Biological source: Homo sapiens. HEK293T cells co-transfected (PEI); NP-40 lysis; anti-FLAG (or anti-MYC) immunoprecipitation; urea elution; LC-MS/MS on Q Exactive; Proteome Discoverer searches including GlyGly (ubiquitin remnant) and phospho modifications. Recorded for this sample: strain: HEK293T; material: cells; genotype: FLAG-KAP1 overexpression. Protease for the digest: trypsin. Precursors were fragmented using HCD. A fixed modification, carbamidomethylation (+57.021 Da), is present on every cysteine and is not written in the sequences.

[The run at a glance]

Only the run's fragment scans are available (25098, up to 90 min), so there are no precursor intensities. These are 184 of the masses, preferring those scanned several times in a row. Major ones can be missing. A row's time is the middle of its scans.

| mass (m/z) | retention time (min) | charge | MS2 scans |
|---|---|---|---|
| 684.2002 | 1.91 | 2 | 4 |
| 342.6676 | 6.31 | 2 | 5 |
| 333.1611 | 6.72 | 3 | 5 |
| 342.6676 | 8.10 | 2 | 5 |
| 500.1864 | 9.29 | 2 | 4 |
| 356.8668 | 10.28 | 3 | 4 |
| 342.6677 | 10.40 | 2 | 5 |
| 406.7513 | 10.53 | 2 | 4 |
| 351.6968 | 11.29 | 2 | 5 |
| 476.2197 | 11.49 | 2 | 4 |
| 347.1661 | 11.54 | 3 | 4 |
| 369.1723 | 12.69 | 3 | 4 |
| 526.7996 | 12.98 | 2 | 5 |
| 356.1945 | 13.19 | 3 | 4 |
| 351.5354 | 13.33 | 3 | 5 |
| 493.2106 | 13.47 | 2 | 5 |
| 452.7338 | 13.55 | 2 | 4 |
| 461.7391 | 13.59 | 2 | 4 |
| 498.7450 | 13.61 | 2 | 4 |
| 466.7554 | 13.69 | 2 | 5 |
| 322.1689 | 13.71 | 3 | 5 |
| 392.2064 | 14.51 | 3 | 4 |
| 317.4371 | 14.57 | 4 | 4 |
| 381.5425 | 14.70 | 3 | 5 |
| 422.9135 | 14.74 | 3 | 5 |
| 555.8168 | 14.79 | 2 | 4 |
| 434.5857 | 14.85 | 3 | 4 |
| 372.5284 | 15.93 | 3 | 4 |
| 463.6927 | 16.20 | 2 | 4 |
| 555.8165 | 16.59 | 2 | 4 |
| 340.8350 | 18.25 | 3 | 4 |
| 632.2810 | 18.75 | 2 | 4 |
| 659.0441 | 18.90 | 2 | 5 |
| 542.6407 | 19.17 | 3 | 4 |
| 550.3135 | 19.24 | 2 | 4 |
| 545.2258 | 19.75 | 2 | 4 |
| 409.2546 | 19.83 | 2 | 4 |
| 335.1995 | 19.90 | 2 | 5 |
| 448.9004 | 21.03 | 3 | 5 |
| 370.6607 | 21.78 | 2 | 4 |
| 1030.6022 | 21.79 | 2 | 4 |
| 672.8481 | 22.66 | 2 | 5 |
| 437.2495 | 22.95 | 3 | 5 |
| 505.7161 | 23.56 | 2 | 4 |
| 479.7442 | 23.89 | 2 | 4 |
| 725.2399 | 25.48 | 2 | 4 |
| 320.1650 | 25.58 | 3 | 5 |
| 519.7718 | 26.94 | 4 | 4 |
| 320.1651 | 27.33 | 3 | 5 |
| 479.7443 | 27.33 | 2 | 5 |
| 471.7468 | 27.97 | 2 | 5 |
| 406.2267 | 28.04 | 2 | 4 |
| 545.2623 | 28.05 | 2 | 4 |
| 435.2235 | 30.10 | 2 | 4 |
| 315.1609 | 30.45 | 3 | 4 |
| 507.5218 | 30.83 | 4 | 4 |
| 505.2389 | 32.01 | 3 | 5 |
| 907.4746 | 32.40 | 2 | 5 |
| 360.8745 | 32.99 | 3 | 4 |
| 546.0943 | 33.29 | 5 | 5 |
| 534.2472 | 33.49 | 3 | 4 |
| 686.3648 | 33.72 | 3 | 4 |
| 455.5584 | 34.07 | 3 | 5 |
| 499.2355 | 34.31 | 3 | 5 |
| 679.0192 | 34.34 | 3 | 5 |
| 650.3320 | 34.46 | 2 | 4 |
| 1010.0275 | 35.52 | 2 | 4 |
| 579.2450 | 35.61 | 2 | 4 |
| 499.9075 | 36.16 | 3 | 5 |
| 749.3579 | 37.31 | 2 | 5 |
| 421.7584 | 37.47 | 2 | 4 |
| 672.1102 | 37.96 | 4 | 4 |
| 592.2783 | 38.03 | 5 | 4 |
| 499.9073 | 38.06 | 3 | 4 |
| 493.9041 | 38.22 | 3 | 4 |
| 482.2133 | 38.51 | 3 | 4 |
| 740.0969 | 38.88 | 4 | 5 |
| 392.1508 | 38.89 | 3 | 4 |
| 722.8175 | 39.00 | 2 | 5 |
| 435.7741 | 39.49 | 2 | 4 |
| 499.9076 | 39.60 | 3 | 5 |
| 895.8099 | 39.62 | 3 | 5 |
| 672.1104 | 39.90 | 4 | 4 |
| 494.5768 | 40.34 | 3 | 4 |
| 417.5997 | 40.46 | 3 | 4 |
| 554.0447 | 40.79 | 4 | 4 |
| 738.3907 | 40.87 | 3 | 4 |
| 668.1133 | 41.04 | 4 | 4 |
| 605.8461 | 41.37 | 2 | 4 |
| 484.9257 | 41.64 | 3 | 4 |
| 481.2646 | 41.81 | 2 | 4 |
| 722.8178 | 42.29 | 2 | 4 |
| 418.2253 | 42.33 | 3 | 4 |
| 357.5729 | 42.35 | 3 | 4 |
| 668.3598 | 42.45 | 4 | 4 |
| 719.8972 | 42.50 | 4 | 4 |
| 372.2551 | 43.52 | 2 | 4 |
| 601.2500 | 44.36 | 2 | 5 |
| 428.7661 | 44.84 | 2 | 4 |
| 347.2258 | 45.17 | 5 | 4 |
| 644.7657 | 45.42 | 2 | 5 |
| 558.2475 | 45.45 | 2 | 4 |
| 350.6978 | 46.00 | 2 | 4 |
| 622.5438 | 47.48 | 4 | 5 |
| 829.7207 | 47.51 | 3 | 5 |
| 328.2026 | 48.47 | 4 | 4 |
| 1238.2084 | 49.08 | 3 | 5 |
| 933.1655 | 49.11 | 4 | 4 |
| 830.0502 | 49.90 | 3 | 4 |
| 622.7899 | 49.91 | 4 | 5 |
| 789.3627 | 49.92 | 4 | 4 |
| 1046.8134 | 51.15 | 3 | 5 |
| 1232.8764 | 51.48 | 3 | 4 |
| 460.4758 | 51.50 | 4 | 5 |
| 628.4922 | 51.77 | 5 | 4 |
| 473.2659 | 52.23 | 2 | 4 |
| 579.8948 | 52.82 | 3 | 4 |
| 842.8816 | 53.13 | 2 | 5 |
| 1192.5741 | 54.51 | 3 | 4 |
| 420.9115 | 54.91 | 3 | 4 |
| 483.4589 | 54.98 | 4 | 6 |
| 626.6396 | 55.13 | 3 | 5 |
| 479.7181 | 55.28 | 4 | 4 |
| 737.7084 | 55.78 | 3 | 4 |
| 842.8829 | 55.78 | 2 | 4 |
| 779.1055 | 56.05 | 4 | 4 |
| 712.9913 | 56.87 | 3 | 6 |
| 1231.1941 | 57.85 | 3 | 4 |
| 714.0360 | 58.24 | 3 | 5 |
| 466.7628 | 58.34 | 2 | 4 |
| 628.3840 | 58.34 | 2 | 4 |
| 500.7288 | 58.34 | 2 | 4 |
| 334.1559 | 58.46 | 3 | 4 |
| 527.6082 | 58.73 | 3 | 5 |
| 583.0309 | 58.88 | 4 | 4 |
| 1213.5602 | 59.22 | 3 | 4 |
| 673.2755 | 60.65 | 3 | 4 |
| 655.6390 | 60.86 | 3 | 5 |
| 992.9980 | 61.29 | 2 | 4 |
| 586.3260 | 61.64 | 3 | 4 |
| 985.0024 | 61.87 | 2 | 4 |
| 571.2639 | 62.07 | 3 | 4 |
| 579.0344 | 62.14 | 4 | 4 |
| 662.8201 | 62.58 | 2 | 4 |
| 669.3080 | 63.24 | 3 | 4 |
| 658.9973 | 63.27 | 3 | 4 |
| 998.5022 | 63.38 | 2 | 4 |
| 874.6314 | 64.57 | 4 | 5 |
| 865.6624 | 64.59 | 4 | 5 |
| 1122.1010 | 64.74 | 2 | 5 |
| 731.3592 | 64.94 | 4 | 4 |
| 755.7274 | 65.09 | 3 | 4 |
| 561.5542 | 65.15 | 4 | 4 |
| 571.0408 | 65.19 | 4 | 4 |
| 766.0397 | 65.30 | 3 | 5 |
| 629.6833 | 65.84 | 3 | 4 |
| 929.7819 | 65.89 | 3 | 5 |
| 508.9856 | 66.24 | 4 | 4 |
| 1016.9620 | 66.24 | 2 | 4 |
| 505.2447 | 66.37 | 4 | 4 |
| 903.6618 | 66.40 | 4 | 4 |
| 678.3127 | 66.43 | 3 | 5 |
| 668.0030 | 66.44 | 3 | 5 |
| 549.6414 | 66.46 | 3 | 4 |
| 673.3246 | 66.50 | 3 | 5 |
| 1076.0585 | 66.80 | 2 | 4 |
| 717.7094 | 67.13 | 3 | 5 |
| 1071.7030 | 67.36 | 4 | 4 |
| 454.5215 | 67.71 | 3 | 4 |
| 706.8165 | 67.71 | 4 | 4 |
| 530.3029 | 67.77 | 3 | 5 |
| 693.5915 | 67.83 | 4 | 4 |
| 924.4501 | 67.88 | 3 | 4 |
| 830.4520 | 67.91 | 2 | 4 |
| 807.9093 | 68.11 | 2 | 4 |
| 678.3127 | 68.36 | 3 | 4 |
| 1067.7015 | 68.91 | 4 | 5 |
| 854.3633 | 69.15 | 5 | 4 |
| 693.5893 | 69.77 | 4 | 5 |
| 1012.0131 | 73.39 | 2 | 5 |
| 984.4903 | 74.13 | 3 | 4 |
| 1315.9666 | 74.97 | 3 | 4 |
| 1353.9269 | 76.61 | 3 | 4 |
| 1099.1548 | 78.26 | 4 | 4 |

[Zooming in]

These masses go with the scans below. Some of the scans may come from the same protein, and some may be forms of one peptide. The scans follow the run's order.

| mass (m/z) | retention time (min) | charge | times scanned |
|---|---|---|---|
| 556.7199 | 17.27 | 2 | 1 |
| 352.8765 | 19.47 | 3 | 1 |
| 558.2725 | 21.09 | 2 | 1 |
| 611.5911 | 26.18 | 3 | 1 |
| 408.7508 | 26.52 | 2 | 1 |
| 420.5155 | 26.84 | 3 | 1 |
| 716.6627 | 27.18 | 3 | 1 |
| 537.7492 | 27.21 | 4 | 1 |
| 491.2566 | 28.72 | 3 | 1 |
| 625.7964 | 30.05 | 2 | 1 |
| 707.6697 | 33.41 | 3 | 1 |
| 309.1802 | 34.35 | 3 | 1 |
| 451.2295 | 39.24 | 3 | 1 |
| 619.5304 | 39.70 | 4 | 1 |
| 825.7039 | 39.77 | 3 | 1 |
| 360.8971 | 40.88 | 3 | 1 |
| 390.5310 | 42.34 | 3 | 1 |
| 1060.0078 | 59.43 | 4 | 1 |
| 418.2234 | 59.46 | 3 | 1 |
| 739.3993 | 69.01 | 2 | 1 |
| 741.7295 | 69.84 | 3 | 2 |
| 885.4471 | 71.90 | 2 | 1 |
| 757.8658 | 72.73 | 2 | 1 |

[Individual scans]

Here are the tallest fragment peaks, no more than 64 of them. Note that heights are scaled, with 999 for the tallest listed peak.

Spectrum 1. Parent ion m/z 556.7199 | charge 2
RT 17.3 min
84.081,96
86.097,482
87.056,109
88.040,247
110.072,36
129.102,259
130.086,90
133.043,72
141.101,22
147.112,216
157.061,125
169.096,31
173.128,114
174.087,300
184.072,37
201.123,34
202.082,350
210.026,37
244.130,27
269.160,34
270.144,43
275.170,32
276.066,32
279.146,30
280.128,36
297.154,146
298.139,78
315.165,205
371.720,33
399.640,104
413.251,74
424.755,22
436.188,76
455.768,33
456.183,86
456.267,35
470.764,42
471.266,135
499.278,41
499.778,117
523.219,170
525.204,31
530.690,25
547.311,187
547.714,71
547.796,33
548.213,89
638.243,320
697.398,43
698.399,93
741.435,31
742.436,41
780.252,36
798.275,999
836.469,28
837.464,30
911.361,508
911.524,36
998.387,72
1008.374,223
Sequences that fit:
#1 NSLCDSCEK [99%]
Source protein: Zinc finger protein 12 (ZNF12, P17014)
Fragment matches:
- K-NH3 immonium, 84.081
- L/I immonium, 86.097
- a1, 87.056
- D immonium, 88.040
- y1-H2O, 129.102
- y1-NH3, 130.086
- C(cam) immonium, 133.043
- y1, 147.112
- internal SL-CO, 173.128
- a2, 174.087
- b2-H2O, 184.072
- internal SL, 201.123
- b2, 202.082
- internal CD, 276.066
- b3-H2O, 297.154
- b3-NH3, 298.139
- b3, 315.165
- y6^2, 399.640
- y3, 436.188
- y7^2, 456.183
- y4, 523.219
- parent-H2O^2, 547.714
- parent-NH3^2, 548.213
- y5, 638.243
- y6, 798.275
- y7, 911.361
- y8, 998.387

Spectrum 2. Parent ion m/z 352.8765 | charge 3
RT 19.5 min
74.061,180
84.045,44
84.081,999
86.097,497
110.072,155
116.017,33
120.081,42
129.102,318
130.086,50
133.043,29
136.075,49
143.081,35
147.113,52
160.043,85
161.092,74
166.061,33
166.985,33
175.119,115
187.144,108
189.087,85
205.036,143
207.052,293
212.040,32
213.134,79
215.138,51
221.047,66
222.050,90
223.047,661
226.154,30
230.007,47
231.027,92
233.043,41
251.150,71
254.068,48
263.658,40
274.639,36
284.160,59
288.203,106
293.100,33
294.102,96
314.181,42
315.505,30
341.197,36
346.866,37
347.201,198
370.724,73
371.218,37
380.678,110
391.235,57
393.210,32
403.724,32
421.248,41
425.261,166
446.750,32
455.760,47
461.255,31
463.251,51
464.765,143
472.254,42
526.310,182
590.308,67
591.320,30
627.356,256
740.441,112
Sequences that fit:
#1 KSTLTTHLR [99%]
Source protein: Zinc finger protein 12 (ZNF12, P17014)
Fragment matches:
- T immonium, 74.061
- K-NH3 immonium, 84.081
- L/I immonium, 86.097
- H immonium, 110.072
- y1, 175.119
- y3^2, 213.134
- y4^2, 263.658
- y2, 288.203
- y5^2, 314.181
- parent-NH3^3, 347.201
- y6^2, 370.724
- y7^2, 421.248
- y3, 425.261
- y8-H2O^2, 455.760
- y8^2, 464.765
- y4, 526.310
- y5, 627.356
- y6, 740.441

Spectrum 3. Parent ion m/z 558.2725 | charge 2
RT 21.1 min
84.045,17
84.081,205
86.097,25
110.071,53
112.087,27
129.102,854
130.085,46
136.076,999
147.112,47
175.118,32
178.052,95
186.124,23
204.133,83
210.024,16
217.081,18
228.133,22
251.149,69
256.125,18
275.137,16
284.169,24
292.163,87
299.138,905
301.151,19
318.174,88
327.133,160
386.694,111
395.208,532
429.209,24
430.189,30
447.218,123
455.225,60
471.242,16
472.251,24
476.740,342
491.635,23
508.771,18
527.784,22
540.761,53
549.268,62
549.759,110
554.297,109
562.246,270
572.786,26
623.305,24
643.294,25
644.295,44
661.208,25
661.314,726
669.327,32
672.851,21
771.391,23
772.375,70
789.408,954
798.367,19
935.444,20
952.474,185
Sequences that fit:
#1 YYKVDENGK [99%]
Source protein: Ubiquitin-ribosomal protein eS31 fusion protein (RPS27A, P62979)
Fragment matches:
- E-H2O immonium, 84.045
- K-NH3 immonium, 84.081
- y1-H2O, 129.102
- y1-NH3, 130.085
- Y immonium, 136.076
- y1, 147.112
- y2-H2O, 186.124
- y2, 204.133
- internal YK, 292.163
- a2, 299.138
- y3-NH3, 301.151
- y3, 318.174
- b2, 327.133
- y7-NH3^2, 386.694
- y7^2, 395.208
- y4-H2O, 429.209
- y4-NH3, 430.189
- y4, 447.218
- b3, 455.225
- y8^2, 476.740
- parent-H2O^2, 549.268
- parent-NH3^2, 549.759
- b4, 554.297
- y5, 562.246
- y6-NH3, 644.295
- y6, 661.314
- b5, 669.327
- y7-H2O, 771.391
- y7-NH3, 772.375
- y7, 789.408
- b6, 798.367
- y8-NH3, 935.444
- y8, 952.474

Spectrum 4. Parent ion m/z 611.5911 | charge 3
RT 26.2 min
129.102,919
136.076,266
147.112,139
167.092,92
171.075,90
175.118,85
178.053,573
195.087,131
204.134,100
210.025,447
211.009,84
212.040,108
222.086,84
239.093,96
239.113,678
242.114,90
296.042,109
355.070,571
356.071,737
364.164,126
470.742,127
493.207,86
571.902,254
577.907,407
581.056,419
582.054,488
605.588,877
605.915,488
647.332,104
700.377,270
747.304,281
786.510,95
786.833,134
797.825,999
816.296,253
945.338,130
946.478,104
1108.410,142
Sequences that fit:
#1 THTGEKAYECYECGK [99%]
Source protein: Zinc finger protein 12 (ZNF12, P17014)
Fragment matches:
- y1-H2O, 129.102
- Y immonium, 136.076
- y1, 147.112
- y2, 204.134
- b2, 239.113
- y3, 364.164
- y4, 493.207
- y14^3, 577.907
- parent-H2O^3, 605.588
- parent-NH3^3, 605.915
- y12^2, 747.304
- y13^2, 797.825
- y6, 816.296
- y7, 945.338
- y8, 1108.410

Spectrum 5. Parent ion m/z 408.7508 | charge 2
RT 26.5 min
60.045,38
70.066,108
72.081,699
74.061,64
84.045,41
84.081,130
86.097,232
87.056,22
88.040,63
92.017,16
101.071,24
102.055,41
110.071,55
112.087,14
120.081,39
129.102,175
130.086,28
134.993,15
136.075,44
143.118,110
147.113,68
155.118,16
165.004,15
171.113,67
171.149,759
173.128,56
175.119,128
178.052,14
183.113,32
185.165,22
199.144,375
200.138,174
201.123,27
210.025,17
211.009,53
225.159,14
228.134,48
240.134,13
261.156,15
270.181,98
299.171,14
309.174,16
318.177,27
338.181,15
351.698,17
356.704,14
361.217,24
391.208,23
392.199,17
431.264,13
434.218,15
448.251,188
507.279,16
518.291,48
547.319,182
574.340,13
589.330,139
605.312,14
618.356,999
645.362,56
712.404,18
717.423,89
Sequences that fit:
#1 VVAVSSVR [99%]
Source protein: Zinc finger CCCH-type antiviral protein 1-like (ZC3HAV1L, Q96H79)
Fragment matches:
- S immonium, 60.045
- V immonium, 72.081
- R-NH3 immonium, 112.087
- internal VA-CO, 143.118
- internal VA, 171.113
- a2, 171.149
- y1, 175.119
- b2, 199.144
- b3, 270.181
- y3, 361.217
- y4, 448.251
- y5, 547.319
- y6, 618.356
- y7, 717.423

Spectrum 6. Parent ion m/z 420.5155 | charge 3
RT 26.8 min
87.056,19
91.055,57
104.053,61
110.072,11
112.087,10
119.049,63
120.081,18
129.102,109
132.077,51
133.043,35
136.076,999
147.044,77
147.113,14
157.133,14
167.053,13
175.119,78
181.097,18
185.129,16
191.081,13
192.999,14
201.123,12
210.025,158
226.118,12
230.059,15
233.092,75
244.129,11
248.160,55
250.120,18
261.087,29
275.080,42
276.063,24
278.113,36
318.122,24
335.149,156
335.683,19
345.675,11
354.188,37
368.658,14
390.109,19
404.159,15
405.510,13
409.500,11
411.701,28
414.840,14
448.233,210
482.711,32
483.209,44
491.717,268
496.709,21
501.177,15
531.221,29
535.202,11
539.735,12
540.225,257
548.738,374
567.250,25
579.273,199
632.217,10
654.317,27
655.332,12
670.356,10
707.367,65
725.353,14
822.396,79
Sequences that fit:
#1 YNCDKMICR [99%]
Source protein: Ubiquitin-ribosomal protein eL40 fusion protein (UBA52, P62987)
Fragment matches:
- N immonium, 87.056
- M immonium, 104.053
- R-NH3 immonium, 112.087
- C(cam) immonium, 133.043
- Y immonium, 136.076
- y1, 175.119
- internal DK, 244.129
- a2, 250.120
- b2-NH3, 261.087
- internal NC, 275.080
- internal CD, 276.063
- b2, 278.113
- y2-NH3, 318.122
- y2, 335.149
- y5-NH3^2, 345.675
- y5^2, 354.188
- internal NCD, 390.109
- internal CDK, 404.159
- y6^2, 411.701
- parent-NH3^3, 414.840
- y3, 448.233
- y7-H2O^2, 482.711
- y7-NH3^2, 483.209
- y7^2, 491.717
- internal CDKM, 535.202
- y8-H2O^2, 539.735
- y8-NH3^2, 540.225
- y8^2, 548.738
- y4, 579.273
- y5, 707.367
- y6, 822.396

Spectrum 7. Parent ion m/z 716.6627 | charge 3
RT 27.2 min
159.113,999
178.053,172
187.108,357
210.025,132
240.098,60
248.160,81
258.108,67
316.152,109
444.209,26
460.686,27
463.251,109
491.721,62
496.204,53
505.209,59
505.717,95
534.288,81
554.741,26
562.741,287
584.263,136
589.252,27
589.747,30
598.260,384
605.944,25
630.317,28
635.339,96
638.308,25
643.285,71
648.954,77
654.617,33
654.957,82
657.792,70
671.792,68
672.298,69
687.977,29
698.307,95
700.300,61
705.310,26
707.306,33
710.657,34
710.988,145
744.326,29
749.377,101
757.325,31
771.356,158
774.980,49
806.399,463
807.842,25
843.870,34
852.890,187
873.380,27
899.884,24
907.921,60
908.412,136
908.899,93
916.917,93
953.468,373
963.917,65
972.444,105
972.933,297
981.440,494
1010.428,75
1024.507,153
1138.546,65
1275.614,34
Sequences that fit:
#1 SVEQYHEHNAFGNTASQTK [99%]
Source protein: Zinc finger protein 432 (ZNF432, O94892)
Fragment matches:
- a2, 159.113
- b2, 187.108
- internal EQ-H2O, 240.098
- y2, 248.160
- internal EQ, 258.108
- b3, 316.152
- b4, 444.209
- y4, 463.251
- b8^2, 505.717
- y5, 534.288
- b9^2, 562.741
- b10-NH3^2, 589.747
- b10^2, 598.260
- y6, 635.339
- y12^2, 638.308
- b11^2, 671.792
- b11^2 iso1, 672.298
- b12^2, 700.300
- parent-H2O^3, 710.657
- parent-NH3^3, 710.988
- b6, 744.326
- y7, 749.377
- b13^2, 757.325
- y14^2, 771.356
- y8, 806.399
- b14^2, 807.842
- y15^2, 852.890
- b7, 873.380
- y16-H2O^2, 907.921
- y16-NH3^2, 908.412
- y16^2, 916.917
- y9, 953.468
- y17-H2O^2, 972.444
- y17-NH3^2, 972.933
- y17^2, 981.440
- b8, 1010.428
- y10, 1024.507
- y11, 1138.546
- y12, 1275.614

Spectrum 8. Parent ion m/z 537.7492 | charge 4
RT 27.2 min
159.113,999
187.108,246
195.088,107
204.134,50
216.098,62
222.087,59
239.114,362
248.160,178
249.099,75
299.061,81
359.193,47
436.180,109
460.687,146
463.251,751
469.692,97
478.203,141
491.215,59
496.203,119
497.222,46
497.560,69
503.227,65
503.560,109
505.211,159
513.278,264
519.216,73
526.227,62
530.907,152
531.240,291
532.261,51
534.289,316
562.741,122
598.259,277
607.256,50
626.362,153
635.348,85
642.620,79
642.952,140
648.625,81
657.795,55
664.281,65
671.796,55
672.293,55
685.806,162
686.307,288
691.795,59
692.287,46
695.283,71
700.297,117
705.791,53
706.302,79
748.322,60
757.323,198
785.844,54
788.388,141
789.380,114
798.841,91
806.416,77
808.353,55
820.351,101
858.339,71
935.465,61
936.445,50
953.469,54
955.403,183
Same neutral mass as scan 7, in a different charge state and at about the same time. The peaks in common include scan 7's b10^2, b11^2, b12^2, b13^2, y2, y4, y5 and y9.
Sequences that fit:
#1 SVEQYHEHNAFGNTASQTK [99%]
Source protein: Zinc finger protein 432 (ZNF432, O94892)
Fragment matches:
- a2, 159.113
- b2, 187.108
- internal NT, 216.098
- y2, 248.160
- y3-NH3, 359.193
- y4, 463.251
- y5, 534.289
- b9^2, 562.741
- b10^2, 598.259
- b11^2, 671.796
- b11^2 iso1, 672.293
- b12-NH3^2, 691.795
- b12^2, 700.297
- b13-H2O^2, 748.322
- b13^2, 757.323
- y8-H2O, 788.388
- y8-NH3, 789.380
- b14-H2O^2, 798.841
- y9-H2O, 935.465
- y9-NH3, 936.445
- y9, 953.469
Probably mixed in: M(ox)KETAENYLGHTAK [z=3] - y5 513.278, y6 626.362, b6 706.302, b7 820.351

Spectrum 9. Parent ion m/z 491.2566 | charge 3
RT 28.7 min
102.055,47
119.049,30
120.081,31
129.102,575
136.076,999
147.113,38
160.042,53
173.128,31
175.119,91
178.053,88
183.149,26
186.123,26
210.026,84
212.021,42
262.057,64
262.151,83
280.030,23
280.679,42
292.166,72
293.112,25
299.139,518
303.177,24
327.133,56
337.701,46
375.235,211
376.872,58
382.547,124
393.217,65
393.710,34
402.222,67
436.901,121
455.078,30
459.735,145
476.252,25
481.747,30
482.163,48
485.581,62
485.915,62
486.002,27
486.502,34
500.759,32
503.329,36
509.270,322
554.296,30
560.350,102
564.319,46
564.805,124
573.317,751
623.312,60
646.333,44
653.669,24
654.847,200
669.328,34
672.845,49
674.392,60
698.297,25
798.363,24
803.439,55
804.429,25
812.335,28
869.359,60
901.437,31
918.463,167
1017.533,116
Compared with scan 3, the neutral mass is about 356.22 Da heavier. The peaks in common include scan 3's b2, b4, b5 and b6. Moved by the same mass: that scan's y1 to 503.329 (y4 here), y2 to 560.350 (y5 here), y3 to 674.392 (y6 here), y4 to 803.439 (y7 here), y5 to 918.463 (y8 here).
Sequences that fit:
#1 YYKVDENGKISR [99%]
Source protein: Ubiquitin-ribosomal protein eS31 fusion protein (RPS27A, P62979)
Fragment matches:
- E immonium, 102.055
- Y immonium, 136.076
- y1, 175.119
- internal GK, 186.123
- y2, 262.151
- y5^2, 280.679
- internal YK, 292.166
- a2, 299.139
- b2, 327.133
- y6^2, 337.701
- y3, 375.235
- y10^3, 382.547
- y7-H2O^2, 393.217
- y7-NH3^2, 393.710
- y7^2, 402.222
- y11^3, 436.901
- y8^2, 459.735
- parent-NH3^3, 485.581
- parent-NH3^3 iso1, 485.915
- y9-NH3^2, 500.759
- y4, 503.329
- y9^2, 509.270
- b4, 554.296
- y5, 560.350
- y10-NH3^2, 564.805
- y10^2, 573.317
- y11-NH3^2, 646.333
- y11^2, 654.847
- b5, 669.328
- y6, 674.392
- b6, 798.363
- y7, 803.439
- y8-NH3, 901.437
- y8, 918.463
- y9, 1017.533

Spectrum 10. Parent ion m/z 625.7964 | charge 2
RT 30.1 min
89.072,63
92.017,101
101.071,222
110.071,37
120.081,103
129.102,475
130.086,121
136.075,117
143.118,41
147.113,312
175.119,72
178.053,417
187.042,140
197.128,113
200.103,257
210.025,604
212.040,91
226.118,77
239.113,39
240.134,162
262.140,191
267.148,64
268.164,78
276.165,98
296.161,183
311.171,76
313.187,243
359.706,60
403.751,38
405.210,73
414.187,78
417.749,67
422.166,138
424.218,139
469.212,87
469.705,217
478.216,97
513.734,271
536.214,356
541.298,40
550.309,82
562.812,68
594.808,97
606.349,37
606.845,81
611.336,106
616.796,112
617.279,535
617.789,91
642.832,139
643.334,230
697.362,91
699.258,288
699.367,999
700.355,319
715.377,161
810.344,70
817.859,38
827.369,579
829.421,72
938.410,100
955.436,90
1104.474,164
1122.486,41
Sequences that fit:
#1 (pyro)-QLAQKYNCDK [99%]
Source protein: Ubiquitin-ribosomal protein eL40 fusion protein (UBA52, P62987)
Fragment matches:
- Q immonium, 101.071
- y1-H2O, 129.102
- y1-NH3, 130.086
- Y immonium, 136.075
- y1, 147.113
- a2, 197.128
- internal AQ, 200.103
- y2, 262.140
- a3, 268.164
- b3, 296.161
- internal LAQ, 313.187
- y6^2, 414.187
- y3, 422.166
- b4, 424.218
- y7-H2O^2, 469.212
- y7-NH3^2, 469.705
- y7^2, 478.216
- y8^2, 513.734
- y4, 536.214
- parent-H2O^2, 616.796
- parent-NH3^2, 617.279
- b6-H2O, 697.362
- b6, 715.377
- y6-NH3, 810.344
- y6, 827.369
- b7, 829.421
- y7-NH3, 938.410
- y7, 955.436
- b9, 1104.474

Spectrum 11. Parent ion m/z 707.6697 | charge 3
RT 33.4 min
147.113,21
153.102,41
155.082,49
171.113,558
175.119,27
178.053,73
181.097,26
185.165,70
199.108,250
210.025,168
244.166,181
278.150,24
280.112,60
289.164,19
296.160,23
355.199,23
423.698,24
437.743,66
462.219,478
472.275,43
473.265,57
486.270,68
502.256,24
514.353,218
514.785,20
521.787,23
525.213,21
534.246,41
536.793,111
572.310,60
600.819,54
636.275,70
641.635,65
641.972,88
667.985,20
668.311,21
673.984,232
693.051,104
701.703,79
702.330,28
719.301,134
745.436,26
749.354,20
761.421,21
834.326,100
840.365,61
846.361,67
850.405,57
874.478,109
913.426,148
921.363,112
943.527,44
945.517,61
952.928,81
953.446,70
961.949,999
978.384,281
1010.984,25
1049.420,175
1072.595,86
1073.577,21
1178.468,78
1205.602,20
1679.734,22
Sequences that fit:
#1 TPPPRPSPLEAGSDGCEEPK [98%]
Source protein: Spindlin interactor and repressor of chromatin-binding protein (SPINDOC, Q9BUA3)
Fragment matches:
- y1, 147.113
- a2, 171.113
- b2-H2O, 181.097
- b2, 199.108
- y2, 244.166
- b3-H2O, 278.150
- b3, 296.160
- y3-H2O, 355.199
- b9^2, 472.275
- y4, 502.256
- y10^2, 525.213
- b10^2, 536.793
- b11^2, 572.310
- b12^2, 600.819
- y18^3, 641.635
- y18^3 iso1, 641.972
- y19^3, 673.984
- y6, 719.301
- y7, 834.326
- y17^2, 913.426
- y8, 921.363
- b9, 943.527
- y18-NH3^2, 953.446
- y18^2, 961.949
- y9, 978.384
- y10, 1049.420
- b10, 1072.595
- y11, 1178.468

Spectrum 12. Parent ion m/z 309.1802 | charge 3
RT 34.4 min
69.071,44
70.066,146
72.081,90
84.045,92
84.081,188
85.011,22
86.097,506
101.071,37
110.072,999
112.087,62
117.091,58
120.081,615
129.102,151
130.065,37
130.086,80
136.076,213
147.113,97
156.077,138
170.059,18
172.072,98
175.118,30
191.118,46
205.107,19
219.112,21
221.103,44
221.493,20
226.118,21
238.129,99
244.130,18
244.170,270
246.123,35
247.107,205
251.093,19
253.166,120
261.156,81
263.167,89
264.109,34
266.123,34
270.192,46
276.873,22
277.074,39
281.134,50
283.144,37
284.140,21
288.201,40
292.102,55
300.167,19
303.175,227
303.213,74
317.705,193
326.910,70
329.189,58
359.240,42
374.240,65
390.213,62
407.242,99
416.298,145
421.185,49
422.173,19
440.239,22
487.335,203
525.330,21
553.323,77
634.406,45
Sequences that fit:
#1 QYFALRK [99%]
Source protein: E3 ubiquitin-protein ligase TRIM39 (TRIM39, Q9HCM9)
Fragment matches:
- Q-NH3 immonium, 84.045
- K-NH3 immonium, 84.081
- L/I immonium, 86.097
- a1, 101.071
- R-NH3 immonium, 112.087
- F immonium, 120.081
- y1-H2O, 129.102
- y1-NH3, 130.086
- Y immonium, 136.076
- y1, 147.113
- internal FA-CO, 191.118
- internal FA, 219.112
- y4^2, 244.170
- internal LR, 270.192
- parent-H2O^3, 303.175
- y2, 303.213
- y5^2, 317.705
- b6^2, 390.213
- y3, 416.298
- b3-H2O, 421.185
- b3-NH3, 422.173
- y4, 487.335
- y5, 634.406

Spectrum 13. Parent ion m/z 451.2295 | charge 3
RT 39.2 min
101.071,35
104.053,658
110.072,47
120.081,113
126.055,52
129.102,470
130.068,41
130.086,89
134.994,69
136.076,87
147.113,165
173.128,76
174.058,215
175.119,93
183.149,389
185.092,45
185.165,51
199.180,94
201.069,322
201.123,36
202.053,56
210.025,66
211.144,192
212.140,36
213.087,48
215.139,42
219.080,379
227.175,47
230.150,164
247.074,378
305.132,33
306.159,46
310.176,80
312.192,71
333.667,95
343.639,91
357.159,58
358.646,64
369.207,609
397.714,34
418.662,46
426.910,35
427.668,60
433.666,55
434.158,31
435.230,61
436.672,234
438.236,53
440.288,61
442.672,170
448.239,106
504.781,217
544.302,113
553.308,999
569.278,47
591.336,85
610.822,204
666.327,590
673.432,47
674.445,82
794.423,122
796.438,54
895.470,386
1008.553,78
Sequences that fit:
#1 MDPLTKPMQYK [99%]
Source protein: Ubiquitin carboxyl-terminal hydrolase 15 (USP15, Q9Y4E8)
Fragment matches:
- Q immonium, 101.071
- M immonium, 104.053
- y1-H2O, 129.102
- y1-NH3, 130.086
- Y immonium, 136.076
- y1, 147.113
- internal PL-CO, 183.149
- internal DP-CO, 185.092
- internal PL, 211.144
- internal TK-H2O, 212.140
- internal DP, 213.087
- internal LT, 215.139
- a2, 219.080
- internal TK, 230.150
- b2, 247.074
- y2, 310.176
- internal PLT, 312.192
- y5^2, 333.667
- internal PMQ, 357.159
- y9^3, 369.207
- y6^2, 397.714
- y3, 438.236
- internal PLTK, 440.288
- y7^2, 448.239
- y8^2, 504.781
- y9-H2O^2, 544.302
- y9^2, 553.308
- y4, 569.278
- y10^2, 610.822
- y5, 666.327
- y6, 794.423
- y7, 895.470
- y8, 1008.553

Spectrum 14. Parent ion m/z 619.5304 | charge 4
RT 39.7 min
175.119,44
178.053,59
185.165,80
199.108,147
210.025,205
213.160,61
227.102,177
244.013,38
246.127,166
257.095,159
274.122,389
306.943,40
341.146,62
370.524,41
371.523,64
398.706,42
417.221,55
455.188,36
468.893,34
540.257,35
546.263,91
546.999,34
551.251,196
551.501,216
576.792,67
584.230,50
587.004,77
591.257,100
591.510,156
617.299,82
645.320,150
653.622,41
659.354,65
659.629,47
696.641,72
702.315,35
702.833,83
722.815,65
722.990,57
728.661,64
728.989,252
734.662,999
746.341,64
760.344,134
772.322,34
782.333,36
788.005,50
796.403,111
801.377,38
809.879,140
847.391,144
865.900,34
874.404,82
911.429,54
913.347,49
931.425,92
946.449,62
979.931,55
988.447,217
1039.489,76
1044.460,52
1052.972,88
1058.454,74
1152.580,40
Sequences that fit:
#1 ICPENNEVDDHLQDHLENQR [99%]
Source protein: Zinc finger protein 432 (ZNF432, O94892)
Fragment matches:
- y1, 175.119
- internal PE-CO, 199.108
- internal PE, 227.102
- a2, 246.127
- b2, 274.122
- internal PEN, 341.146
- y6^2, 398.706
- y3, 417.221
- internal PENN, 455.188
- y11^3, 468.893
- y13^3, 540.257
- y4, 546.263
- y18^4, 551.251
- y18^4 iso1, 551.501
- y9^2, 576.792
- internal PENNE, 584.230
- y19^4, 591.257
- y19^4 iso1, 591.510
- y10^2, 645.320
- y5, 659.354
- y17^3, 702.315
- y11^2, 702.833
- y18^3, 734.662
- y12^2, 760.344
- y19^3, 788.005
- y6, 796.403
- y13-NH3^2, 801.377
- y13^2, 809.879
- y14-NH3^2, 865.900
- y14^2, 874.404
- y7, 911.429
- y15^2, 931.425
- y16-NH3^2, 979.931
- y16^2, 988.447
- y8, 1039.489
- y17-NH3^2, 1044.460
- y17^2, 1052.972
- y9, 1152.580

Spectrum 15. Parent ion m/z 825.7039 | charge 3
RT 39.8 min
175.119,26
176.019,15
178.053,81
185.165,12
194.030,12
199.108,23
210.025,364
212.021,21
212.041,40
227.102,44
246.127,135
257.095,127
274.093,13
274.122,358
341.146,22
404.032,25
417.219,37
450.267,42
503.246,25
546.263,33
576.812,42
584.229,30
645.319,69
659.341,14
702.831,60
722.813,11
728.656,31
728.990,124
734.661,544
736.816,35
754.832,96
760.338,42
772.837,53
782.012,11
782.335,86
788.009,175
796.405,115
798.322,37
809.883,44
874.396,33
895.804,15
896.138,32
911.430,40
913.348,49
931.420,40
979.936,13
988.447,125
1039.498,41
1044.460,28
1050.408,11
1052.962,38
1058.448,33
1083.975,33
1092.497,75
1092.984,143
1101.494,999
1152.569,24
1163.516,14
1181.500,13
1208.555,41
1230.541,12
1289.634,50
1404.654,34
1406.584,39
Same neutral mass as scan 14, in a different charge state and at about the same time. Shared peaks include scan 14's y12^2, y13^2, y14^2, y15^2, y16^2, y17^2, y18^3 and y19^3.
Sequences that fit:
#1 ICPENNEVDDHLQDHLENQR [99%]
Source protein: Zinc finger protein 432 (ZNF432, O94892)
Fragment matches:
- y1, 175.119
- internal PE-CO, 199.108
- internal PE, 227.102
- a2, 246.127
- b2, 274.122
- internal PEN, 341.146
- y3, 417.219
- y4, 546.263
- internal PENNE, 584.229
- y10^2, 645.319
- y5, 659.341
- y11^2, 702.831
- y18^3, 734.661
- y12^2, 760.338
- y19^3, 788.009
- y6, 796.405
- y13^2, 809.883
- y14^2, 874.396
- y7, 911.430
- y15^2, 931.420
- y16-NH3^2, 979.936
- y16^2, 988.447
- y8, 1039.498
- y17-NH3^2, 1044.460
- y17^2, 1052.962
- y18-H2O^2, 1092.497
- y18-NH3^2, 1092.984
- y18^2, 1101.494
- y9, 1152.569
- y19^2, 1181.500
- y10, 1289.634
- y11, 1404.654

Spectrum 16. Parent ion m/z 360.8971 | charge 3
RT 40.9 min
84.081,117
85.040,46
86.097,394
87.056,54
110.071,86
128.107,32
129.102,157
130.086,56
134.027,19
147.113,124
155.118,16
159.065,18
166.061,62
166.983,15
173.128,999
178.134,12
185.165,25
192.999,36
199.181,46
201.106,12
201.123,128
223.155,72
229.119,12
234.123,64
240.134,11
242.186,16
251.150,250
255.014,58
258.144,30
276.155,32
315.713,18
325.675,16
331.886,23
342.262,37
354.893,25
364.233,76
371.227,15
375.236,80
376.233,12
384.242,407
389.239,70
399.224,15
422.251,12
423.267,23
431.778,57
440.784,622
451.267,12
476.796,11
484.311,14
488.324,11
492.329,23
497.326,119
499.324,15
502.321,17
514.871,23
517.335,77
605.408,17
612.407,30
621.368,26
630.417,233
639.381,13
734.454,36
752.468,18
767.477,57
Sequences that fit:
#1 SLLHIKLEK [99%]
Source protein: Zinc finger protein 12 (ZNF12, P17014)
Fragment matches:
- K-NH3 immonium, 84.081
- L/I immonium, 86.097
- H immonium, 110.071
- y1-H2O, 129.102
- y1-NH3, 130.086
- y1, 147.113
- a2, 173.128
- b2, 201.123
- internal LH-CO, 223.155
- internal IK, 242.186
- internal LH, 251.150
- y2-H2O, 258.144
- y2, 276.155
- y5^2, 315.713
- y8^3, 331.886
- parent-H2O^3, 354.893
- internal LLH, 364.233
- y3-H2O, 371.227
- y6-H2O^2, 375.236
- y6^2, 384.242
- y3, 389.239
- y7-H2O^2, 431.778
- y7^2, 440.784
- b4, 451.267
- internal IKLE, 484.311
- y8-H2O^2, 488.324
- internal LHIK, 492.329
- y8^2, 497.326
- y4-H2O, 499.324
- y4, 517.335
- y5-H2O, 612.407
- y5, 630.417
- y6, 767.477

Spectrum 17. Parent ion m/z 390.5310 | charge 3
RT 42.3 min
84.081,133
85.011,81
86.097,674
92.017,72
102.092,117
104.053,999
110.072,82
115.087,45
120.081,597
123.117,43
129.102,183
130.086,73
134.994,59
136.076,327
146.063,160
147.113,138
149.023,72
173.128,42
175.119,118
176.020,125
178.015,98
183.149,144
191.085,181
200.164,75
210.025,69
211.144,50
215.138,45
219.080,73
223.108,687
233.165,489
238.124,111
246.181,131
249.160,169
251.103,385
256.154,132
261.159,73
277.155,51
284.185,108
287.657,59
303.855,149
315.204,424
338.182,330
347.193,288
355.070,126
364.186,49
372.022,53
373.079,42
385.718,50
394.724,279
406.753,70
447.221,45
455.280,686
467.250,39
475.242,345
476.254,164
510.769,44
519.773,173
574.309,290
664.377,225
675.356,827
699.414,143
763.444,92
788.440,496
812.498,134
Sequences that fit:
#1 MSYLTVHYR [99%]
Source protein: Zinc finger protein 12 (ZNF12, P17014)
Fragment matches:
- L/I immonium, 86.097
- M immonium, 104.053
- H immonium, 110.072
- Y immonium, 136.076
- y1, 175.119
- a2, 191.085
- internal LT, 215.138
- b2, 219.080
- internal SY-CO, 223.108
- y3^2, 238.124
- internal YL-CO, 249.160
- internal SY, 251.103
- internal YL, 277.155
- y4^2, 287.657
- y2, 338.182
- internal SYL, 364.186
- y6-H2O^2, 385.718
- y6^2, 394.724
- y7-H2O^2, 467.250
- y3, 475.242
- y7^2, 476.254
- y8-H2O^2, 510.769
- y8^2, 519.773
- y4, 574.309
- y5, 675.356
- y6, 788.440

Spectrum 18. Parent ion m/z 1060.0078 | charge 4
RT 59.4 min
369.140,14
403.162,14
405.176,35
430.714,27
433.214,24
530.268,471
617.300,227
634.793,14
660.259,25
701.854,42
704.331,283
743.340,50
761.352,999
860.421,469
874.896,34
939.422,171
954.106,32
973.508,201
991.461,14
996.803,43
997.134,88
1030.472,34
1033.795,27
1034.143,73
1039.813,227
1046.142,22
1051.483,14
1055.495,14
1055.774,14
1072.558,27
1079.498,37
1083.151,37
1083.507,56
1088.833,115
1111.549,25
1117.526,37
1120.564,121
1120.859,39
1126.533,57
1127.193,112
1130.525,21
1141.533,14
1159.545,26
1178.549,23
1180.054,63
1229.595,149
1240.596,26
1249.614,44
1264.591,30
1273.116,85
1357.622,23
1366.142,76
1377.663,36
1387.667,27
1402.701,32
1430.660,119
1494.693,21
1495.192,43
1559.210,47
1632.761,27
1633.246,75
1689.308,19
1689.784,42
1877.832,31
Sequences that fit:
#1 TPPPRPSPLEAGSDGCEEPKQQVSWEQEFLVGSSPGGSGR [90%]
Source protein: Spindlin interactor and repressor of chromatin-binding protein (SPINDOC, Q9BUA3)
Fragment matches:
- internal SWE, 403.162
- internal QEF, 405.176
- y10^2, 430.714
- y5, 433.214
- y6, 530.268
- y7, 617.300
- b14^2, 701.854
- y8, 704.331
- y9-H2O, 743.340
- y9, 761.352
- y10, 860.421
- b17^2, 874.896
- b18^2, 939.422
- b26^3, 954.106
- y11, 973.508
- b27^3, 996.803
- b27^3 iso1, 997.134
- b28^3, 1039.813
- parent-H2O^4, 1055.495
- b29^3, 1088.833
- y12, 1120.564
- b30^3, 1126.533
- b31^3, 1159.545
- b32^3, 1178.549
- b22^2, 1180.054
- b23^2, 1229.595
- y13, 1249.614
- b24-NH3^2, 1264.591
- b24^2, 1273.116
- b25-NH3^2, 1357.622
- b25^2, 1366.142
- y14, 1377.663
- b14, 1402.701
- b26^2, 1430.660
- b27^2, 1494.693
- b27^2 iso1, 1495.192
- b28^2, 1559.210
- b29^2, 1632.761
- b30^2, 1689.308
- b18, 1877.832

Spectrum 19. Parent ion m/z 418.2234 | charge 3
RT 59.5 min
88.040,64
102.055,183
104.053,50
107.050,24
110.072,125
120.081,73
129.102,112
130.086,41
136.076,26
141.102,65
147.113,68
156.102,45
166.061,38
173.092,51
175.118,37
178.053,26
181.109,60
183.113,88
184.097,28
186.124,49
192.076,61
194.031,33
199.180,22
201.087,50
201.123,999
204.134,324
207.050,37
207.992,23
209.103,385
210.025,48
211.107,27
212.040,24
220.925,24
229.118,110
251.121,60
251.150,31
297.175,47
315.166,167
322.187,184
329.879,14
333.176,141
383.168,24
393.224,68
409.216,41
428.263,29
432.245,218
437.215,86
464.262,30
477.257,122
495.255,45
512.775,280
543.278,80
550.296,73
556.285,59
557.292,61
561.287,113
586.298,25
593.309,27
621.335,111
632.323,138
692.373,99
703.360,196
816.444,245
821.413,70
Sequences that fit:
#1 DLAHLAAEVEGK [99%]
Source protein: E3 ubiquitin-protein ligase TRIM39 (TRIM39, Q9HCM9)
Fragment matches:
- a1, 88.040
- E immonium, 102.055
- H immonium, 110.072
- y1-H2O, 129.102
- y1-NH3, 130.086
- y1, 147.113
- internal AE-CO, 173.092
- internal AH-CO, 181.109
- y2-H2O, 186.124
- internal AE, 201.087
- a2, 201.123
- y2, 204.134
- internal AH, 209.103
- b2-H2O, 211.107
- b2, 229.118
- internal HL, 251.150
- y3-H2O, 315.166
- internal LAH, 322.187
- y3, 333.176
- internal AHLA, 393.224
- a4, 409.216
- y4, 432.245
- b4, 437.215
- y9^2, 477.257
- y10^2, 512.775
- y5-H2O, 543.278
- b5, 550.296
- y5, 561.287
- b6, 621.335
- y6, 632.323
- b7, 692.373
- y7, 703.360
- y8, 816.444
- b8, 821.413

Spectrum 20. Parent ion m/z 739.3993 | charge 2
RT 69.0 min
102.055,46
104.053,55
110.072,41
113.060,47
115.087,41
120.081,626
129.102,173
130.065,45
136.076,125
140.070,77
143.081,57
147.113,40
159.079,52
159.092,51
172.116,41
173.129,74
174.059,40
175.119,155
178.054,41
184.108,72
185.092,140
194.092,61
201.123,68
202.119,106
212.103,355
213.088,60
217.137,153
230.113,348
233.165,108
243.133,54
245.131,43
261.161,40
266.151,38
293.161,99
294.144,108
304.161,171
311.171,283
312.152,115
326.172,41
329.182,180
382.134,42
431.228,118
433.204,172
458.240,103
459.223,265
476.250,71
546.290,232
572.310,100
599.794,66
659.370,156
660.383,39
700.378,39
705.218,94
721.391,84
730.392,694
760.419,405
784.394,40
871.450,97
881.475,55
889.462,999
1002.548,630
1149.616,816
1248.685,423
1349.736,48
Sequences that fit:
#1 QTVFIETLIEER [99%]
Source protein: Zinc finger protein 12 (ZNF12, P17014)
Fragment matches:
- E immonium, 102.055
- F immonium, 120.081
- internal TV-CO, 173.129
- y1, 175.119
- internal TV, 201.123
- a2, 202.119
- b2-H2O, 212.103
- b2-NH3, 213.088
- b2, 230.113
- internal FI-CO, 233.165
- internal IE, 243.133
- internal FI, 261.161
- y2, 304.161
- b3-H2O, 311.171
- b3-NH3, 312.152
- b3, 329.182
- y3, 433.204
- b4-H2O, 458.240
- b4-NH3, 459.223
- b4, 476.250
- y4, 546.290
- b5-NH3, 572.310
- y5, 659.370
- parent-H2O^2, 730.392
- y6, 760.419
- y7-H2O, 871.450
- y7, 889.462
- y8, 1002.548
- y9, 1149.616
- y10, 1248.685
- y11, 1349.736

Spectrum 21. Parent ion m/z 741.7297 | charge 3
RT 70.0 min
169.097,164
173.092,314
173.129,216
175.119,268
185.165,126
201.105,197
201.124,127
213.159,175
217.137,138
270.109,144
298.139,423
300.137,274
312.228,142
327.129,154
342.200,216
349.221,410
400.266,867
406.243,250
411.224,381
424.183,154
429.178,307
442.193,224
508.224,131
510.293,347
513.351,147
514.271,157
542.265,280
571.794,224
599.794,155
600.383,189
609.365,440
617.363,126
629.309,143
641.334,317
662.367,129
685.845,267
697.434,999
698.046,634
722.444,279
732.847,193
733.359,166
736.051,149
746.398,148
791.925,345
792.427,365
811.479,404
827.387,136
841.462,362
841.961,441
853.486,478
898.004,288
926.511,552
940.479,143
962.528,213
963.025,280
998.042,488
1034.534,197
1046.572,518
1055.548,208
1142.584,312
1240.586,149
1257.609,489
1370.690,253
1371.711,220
Sequences that fit:
#1 MPAEIVVLLDSEDNPSLPKR [99%]
Source protein: Spindlin interactor and repressor of chromatin-binding protein (SPINDOC, Q9BUA3)
Fragment matches:
- internal PA, 169.097
- internal SL-CO, 173.129
- y1, 175.119
- internal IV-CO, 185.165
- a2, 201.105
- internal SL, 201.124
- internal IV, 213.159
- internal PAE, 298.139
- b3, 300.137
- internal IVV, 312.228
- internal DNP, 327.129
- internal EIV, 342.200
- y6^2, 349.221
- y3, 400.266
- y7^2, 406.243
- internal PAEI, 411.224
- b4, 429.178
- internal PAEIV, 510.293
- y4, 513.351
- a5, 514.271
- b5, 542.265
- y10^2, 571.794
- y5, 600.383
- internal PAEIVV, 609.365
- y11^2, 629.309
- b6, 641.334
- y12^2, 685.845
- y6, 697.434
- y19^3, 698.046
- parent-NH3^3, 736.051
- y14^2, 791.925
- y14^2 iso1, 792.427
- y7, 811.479
- y15^2, 841.462
- y15^2 iso1, 841.961
- b8, 853.486
- y16^2, 898.004
- y8, 926.511
- y17^2, 962.528
- y17^2 iso1, 963.025
- y18^2, 998.042
- y19^2, 1046.572
- y9, 1055.548
- y10, 1142.584
- y11-NH3, 1240.586
- y11, 1257.609
- y12, 1370.690

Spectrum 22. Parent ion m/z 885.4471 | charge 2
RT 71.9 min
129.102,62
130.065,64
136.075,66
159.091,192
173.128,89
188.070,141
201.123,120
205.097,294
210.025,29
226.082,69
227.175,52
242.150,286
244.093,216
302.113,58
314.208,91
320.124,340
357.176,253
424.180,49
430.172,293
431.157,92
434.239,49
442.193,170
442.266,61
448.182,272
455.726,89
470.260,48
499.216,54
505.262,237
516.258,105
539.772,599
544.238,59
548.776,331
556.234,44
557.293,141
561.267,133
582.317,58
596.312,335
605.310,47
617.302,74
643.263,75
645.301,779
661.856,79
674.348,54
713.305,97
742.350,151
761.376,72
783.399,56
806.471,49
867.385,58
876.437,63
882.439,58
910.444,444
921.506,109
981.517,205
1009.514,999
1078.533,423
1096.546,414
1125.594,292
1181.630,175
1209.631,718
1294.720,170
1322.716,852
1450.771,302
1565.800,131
Sequences that fit:
#1 VRMEEPPAVSLLQDW [99%]
Source protein: Spindlin interactor and repressor of chromatin-binding protein (SPINDOC, Q9BUA3)
Fragment matches:
- W immonium, 159.091
- internal SL-CO, 173.128
- internal SL, 201.123
- y1, 205.097
- internal LL, 227.175
- internal LQ, 242.150
- internal QD, 244.093
- y2-H2O, 302.113
- internal SLL, 314.208
- y2, 320.124
- internal LQD, 357.176
- y3-H2O, 430.172
- y3-NH3, 431.157
- internal SLLQ, 442.266
- y3, 448.182
- b8^2, 455.726
- internal LLQD, 470.260
- b9^2, 505.262
- b4, 516.258
- b10-H2O^2, 539.772
- y4-NH3, 544.238
- b10^2, 548.776
- y4, 561.267
- b11-H2O^2, 596.312
- b5, 645.301
- b12^2, 661.856
- y5, 674.348
- b6, 742.350
- y6, 761.376
- b14^2, 783.399
- parent-H2O^2, 876.437
- b8, 910.444
- a9, 981.517
- b9, 1009.514
- b10-H2O, 1078.533
- b10, 1096.546
- y10, 1125.594
- a11, 1181.630
- b11, 1209.631
- a12, 1294.720
- b12, 1322.716
- b13, 1450.771
- b14, 1565.800

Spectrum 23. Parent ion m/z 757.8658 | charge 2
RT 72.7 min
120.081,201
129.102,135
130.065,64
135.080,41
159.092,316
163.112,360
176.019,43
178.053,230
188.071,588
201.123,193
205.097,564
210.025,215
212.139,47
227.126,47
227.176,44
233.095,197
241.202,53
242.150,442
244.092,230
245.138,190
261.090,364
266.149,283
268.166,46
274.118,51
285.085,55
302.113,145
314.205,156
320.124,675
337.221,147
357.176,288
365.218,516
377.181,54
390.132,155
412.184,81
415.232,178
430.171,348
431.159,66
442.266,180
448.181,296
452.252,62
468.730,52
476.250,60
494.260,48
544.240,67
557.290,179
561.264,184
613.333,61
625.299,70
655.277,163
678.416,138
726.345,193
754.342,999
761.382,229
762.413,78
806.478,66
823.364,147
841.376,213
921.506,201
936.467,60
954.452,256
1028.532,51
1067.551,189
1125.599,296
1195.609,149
Compared with scan 22, the neutral mass is about 255.16 Da lighter. Recurring here: scan 22's y1, y2, y3, y4, y6 and y10. Shifted by that mass: scan 22's b4 to 261.090 (b2 here), b5 to 390.132 (b3 here), b8 to 655.277 (b6 here), b9 to 754.342 (b7 here), b10 to 841.376 (b8 here).
Sequences that fit:
#1 MEEPPAVSLLQDW [99%]
Source protein: Spindlin interactor and repressor of chromatin-binding protein (SPINDOC, Q9BUA3)
Fragment matches:
- W immonium, 159.092
- internal SL, 201.123
- y1, 205.097
- internal LL, 227.176
- a2, 233.095
- internal LQ, 242.150
- internal QD, 244.092
- b2, 261.090
- internal PPA, 266.149
- internal PAV, 268.166
- y2-H2O, 302.113
- internal SLL, 314.205
- y2, 320.124
- internal LQD, 357.176
- internal PPAV, 365.218
- b3, 390.132
- y3-H2O, 430.171
- y3-NH3, 431.159
- internal SLLQ, 442.266
- y3, 448.181
- internal PPAVS, 452.252
- y4-NH3, 544.240
- y4, 561.264
- b6, 655.277
- a7, 726.345
- b7, 754.342
- y6, 761.382
- b8-H2O, 823.364
- b8, 841.376
- b9, 954.452
- y9, 1028.532
- b10, 1067.551
- y10, 1125.599
- b11, 1195.609

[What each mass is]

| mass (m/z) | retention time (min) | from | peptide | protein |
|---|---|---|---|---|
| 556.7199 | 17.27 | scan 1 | NSLCDSCEK | ZNF12 |
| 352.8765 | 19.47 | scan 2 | KSTLTTHLR | ZNF12 |
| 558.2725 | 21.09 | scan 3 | YYKVDENGK | RPS27A |
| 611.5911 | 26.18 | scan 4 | THTGEKAYECYECGK | ZNF12 |
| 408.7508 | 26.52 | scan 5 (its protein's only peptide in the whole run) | VVAVSSVR | ZC3HAV1L (rests on one peptide) |
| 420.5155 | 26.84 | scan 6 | YNCDKMICR | UBA52 |
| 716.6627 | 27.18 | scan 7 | SVEQYHEHNAFGNTASQTK | ZNF432 |
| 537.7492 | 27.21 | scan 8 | SVEQYHEHNAFGNTASQTK | ZNF432 |
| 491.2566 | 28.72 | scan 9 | YYKVDENGKISR | RPS27A |
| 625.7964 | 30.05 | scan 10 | (pyro)-QLAQKYNCDK | UBA52 |
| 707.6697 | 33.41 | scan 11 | TPPPRPSPLEAGSDGCEEPK | SPINDOC |
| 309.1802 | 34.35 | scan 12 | QYFALRK | TRIM39 |
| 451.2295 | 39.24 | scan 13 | MDPLTKPMQYK | USP15 |
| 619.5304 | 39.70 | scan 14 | ICPENNEVDDHLQDHLENQR | ZNF432 |
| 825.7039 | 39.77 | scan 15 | ICPENNEVDDHLQDHLENQR | ZNF432 |
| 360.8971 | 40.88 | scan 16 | SLLHIKLEK | ZNF12 |
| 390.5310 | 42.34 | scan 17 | MSYLTVHYR | ZNF12 |
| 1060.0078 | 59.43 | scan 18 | TPPPRPSPLEAGSDGCEEPKQQVSWEQEFLVGSSPGGSGR | SPINDOC |
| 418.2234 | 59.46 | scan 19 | DLAHLAAEVEGK | TRIM39 |
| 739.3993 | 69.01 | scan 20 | QTVFIETLIEER | ZNF12 |
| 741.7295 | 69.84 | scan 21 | MPAEIVVLLDSEDNPSLPKR | SPINDOC |
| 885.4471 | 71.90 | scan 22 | VRMEEPPAVSLLQDW | SPINDOC |
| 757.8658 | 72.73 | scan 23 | MEEPPAVSLLQDW | SPINDOC |

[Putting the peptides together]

- Scans 1, 2, 4, 16, 17 and 20: 6 peptides of Zinc finger protein 12 (ZNF12, P17014). These scans cover residues 102-113, 137-145, 174-182, 421-429, 598-612 and 645-653 of its 697 residues.
- Scans 3 and 9: 2 peptides of Ubiquitin-ribosomal protein eS31 fusion protein (RPS27A, P62979). These scans cover residues 105-116 of its 156 residues.
- Scans 6 and 10: 2 peptides of Ubiquitin-ribosomal protein eL40 fusion protein (UBA52, P62987). These scans cover residues 84-97 of its 128 residues.
- Scans 7, 8, 14 and 15: 2 peptides of Zinc finger protein 432 (ZNF432, O94892). These scans cover residues 77-96 and 100-118 of its 652 residues.
- Scans 11, 18, 21, 22 and 23: 5 peptides of Spindlin interactor and repressor of chromatin-binding protein (SPINDOC, Q9BUA3). These scans cover residues 49-88, 171-190 and 328-342 of its 381 residues.
- Scans 12 and 19: 2 peptides of E3 ubiquitin-protein ligase TRIM39 (TRIM39, Q9HCM9). These scans cover residues 239-250 and 324-330 of its 518 residues.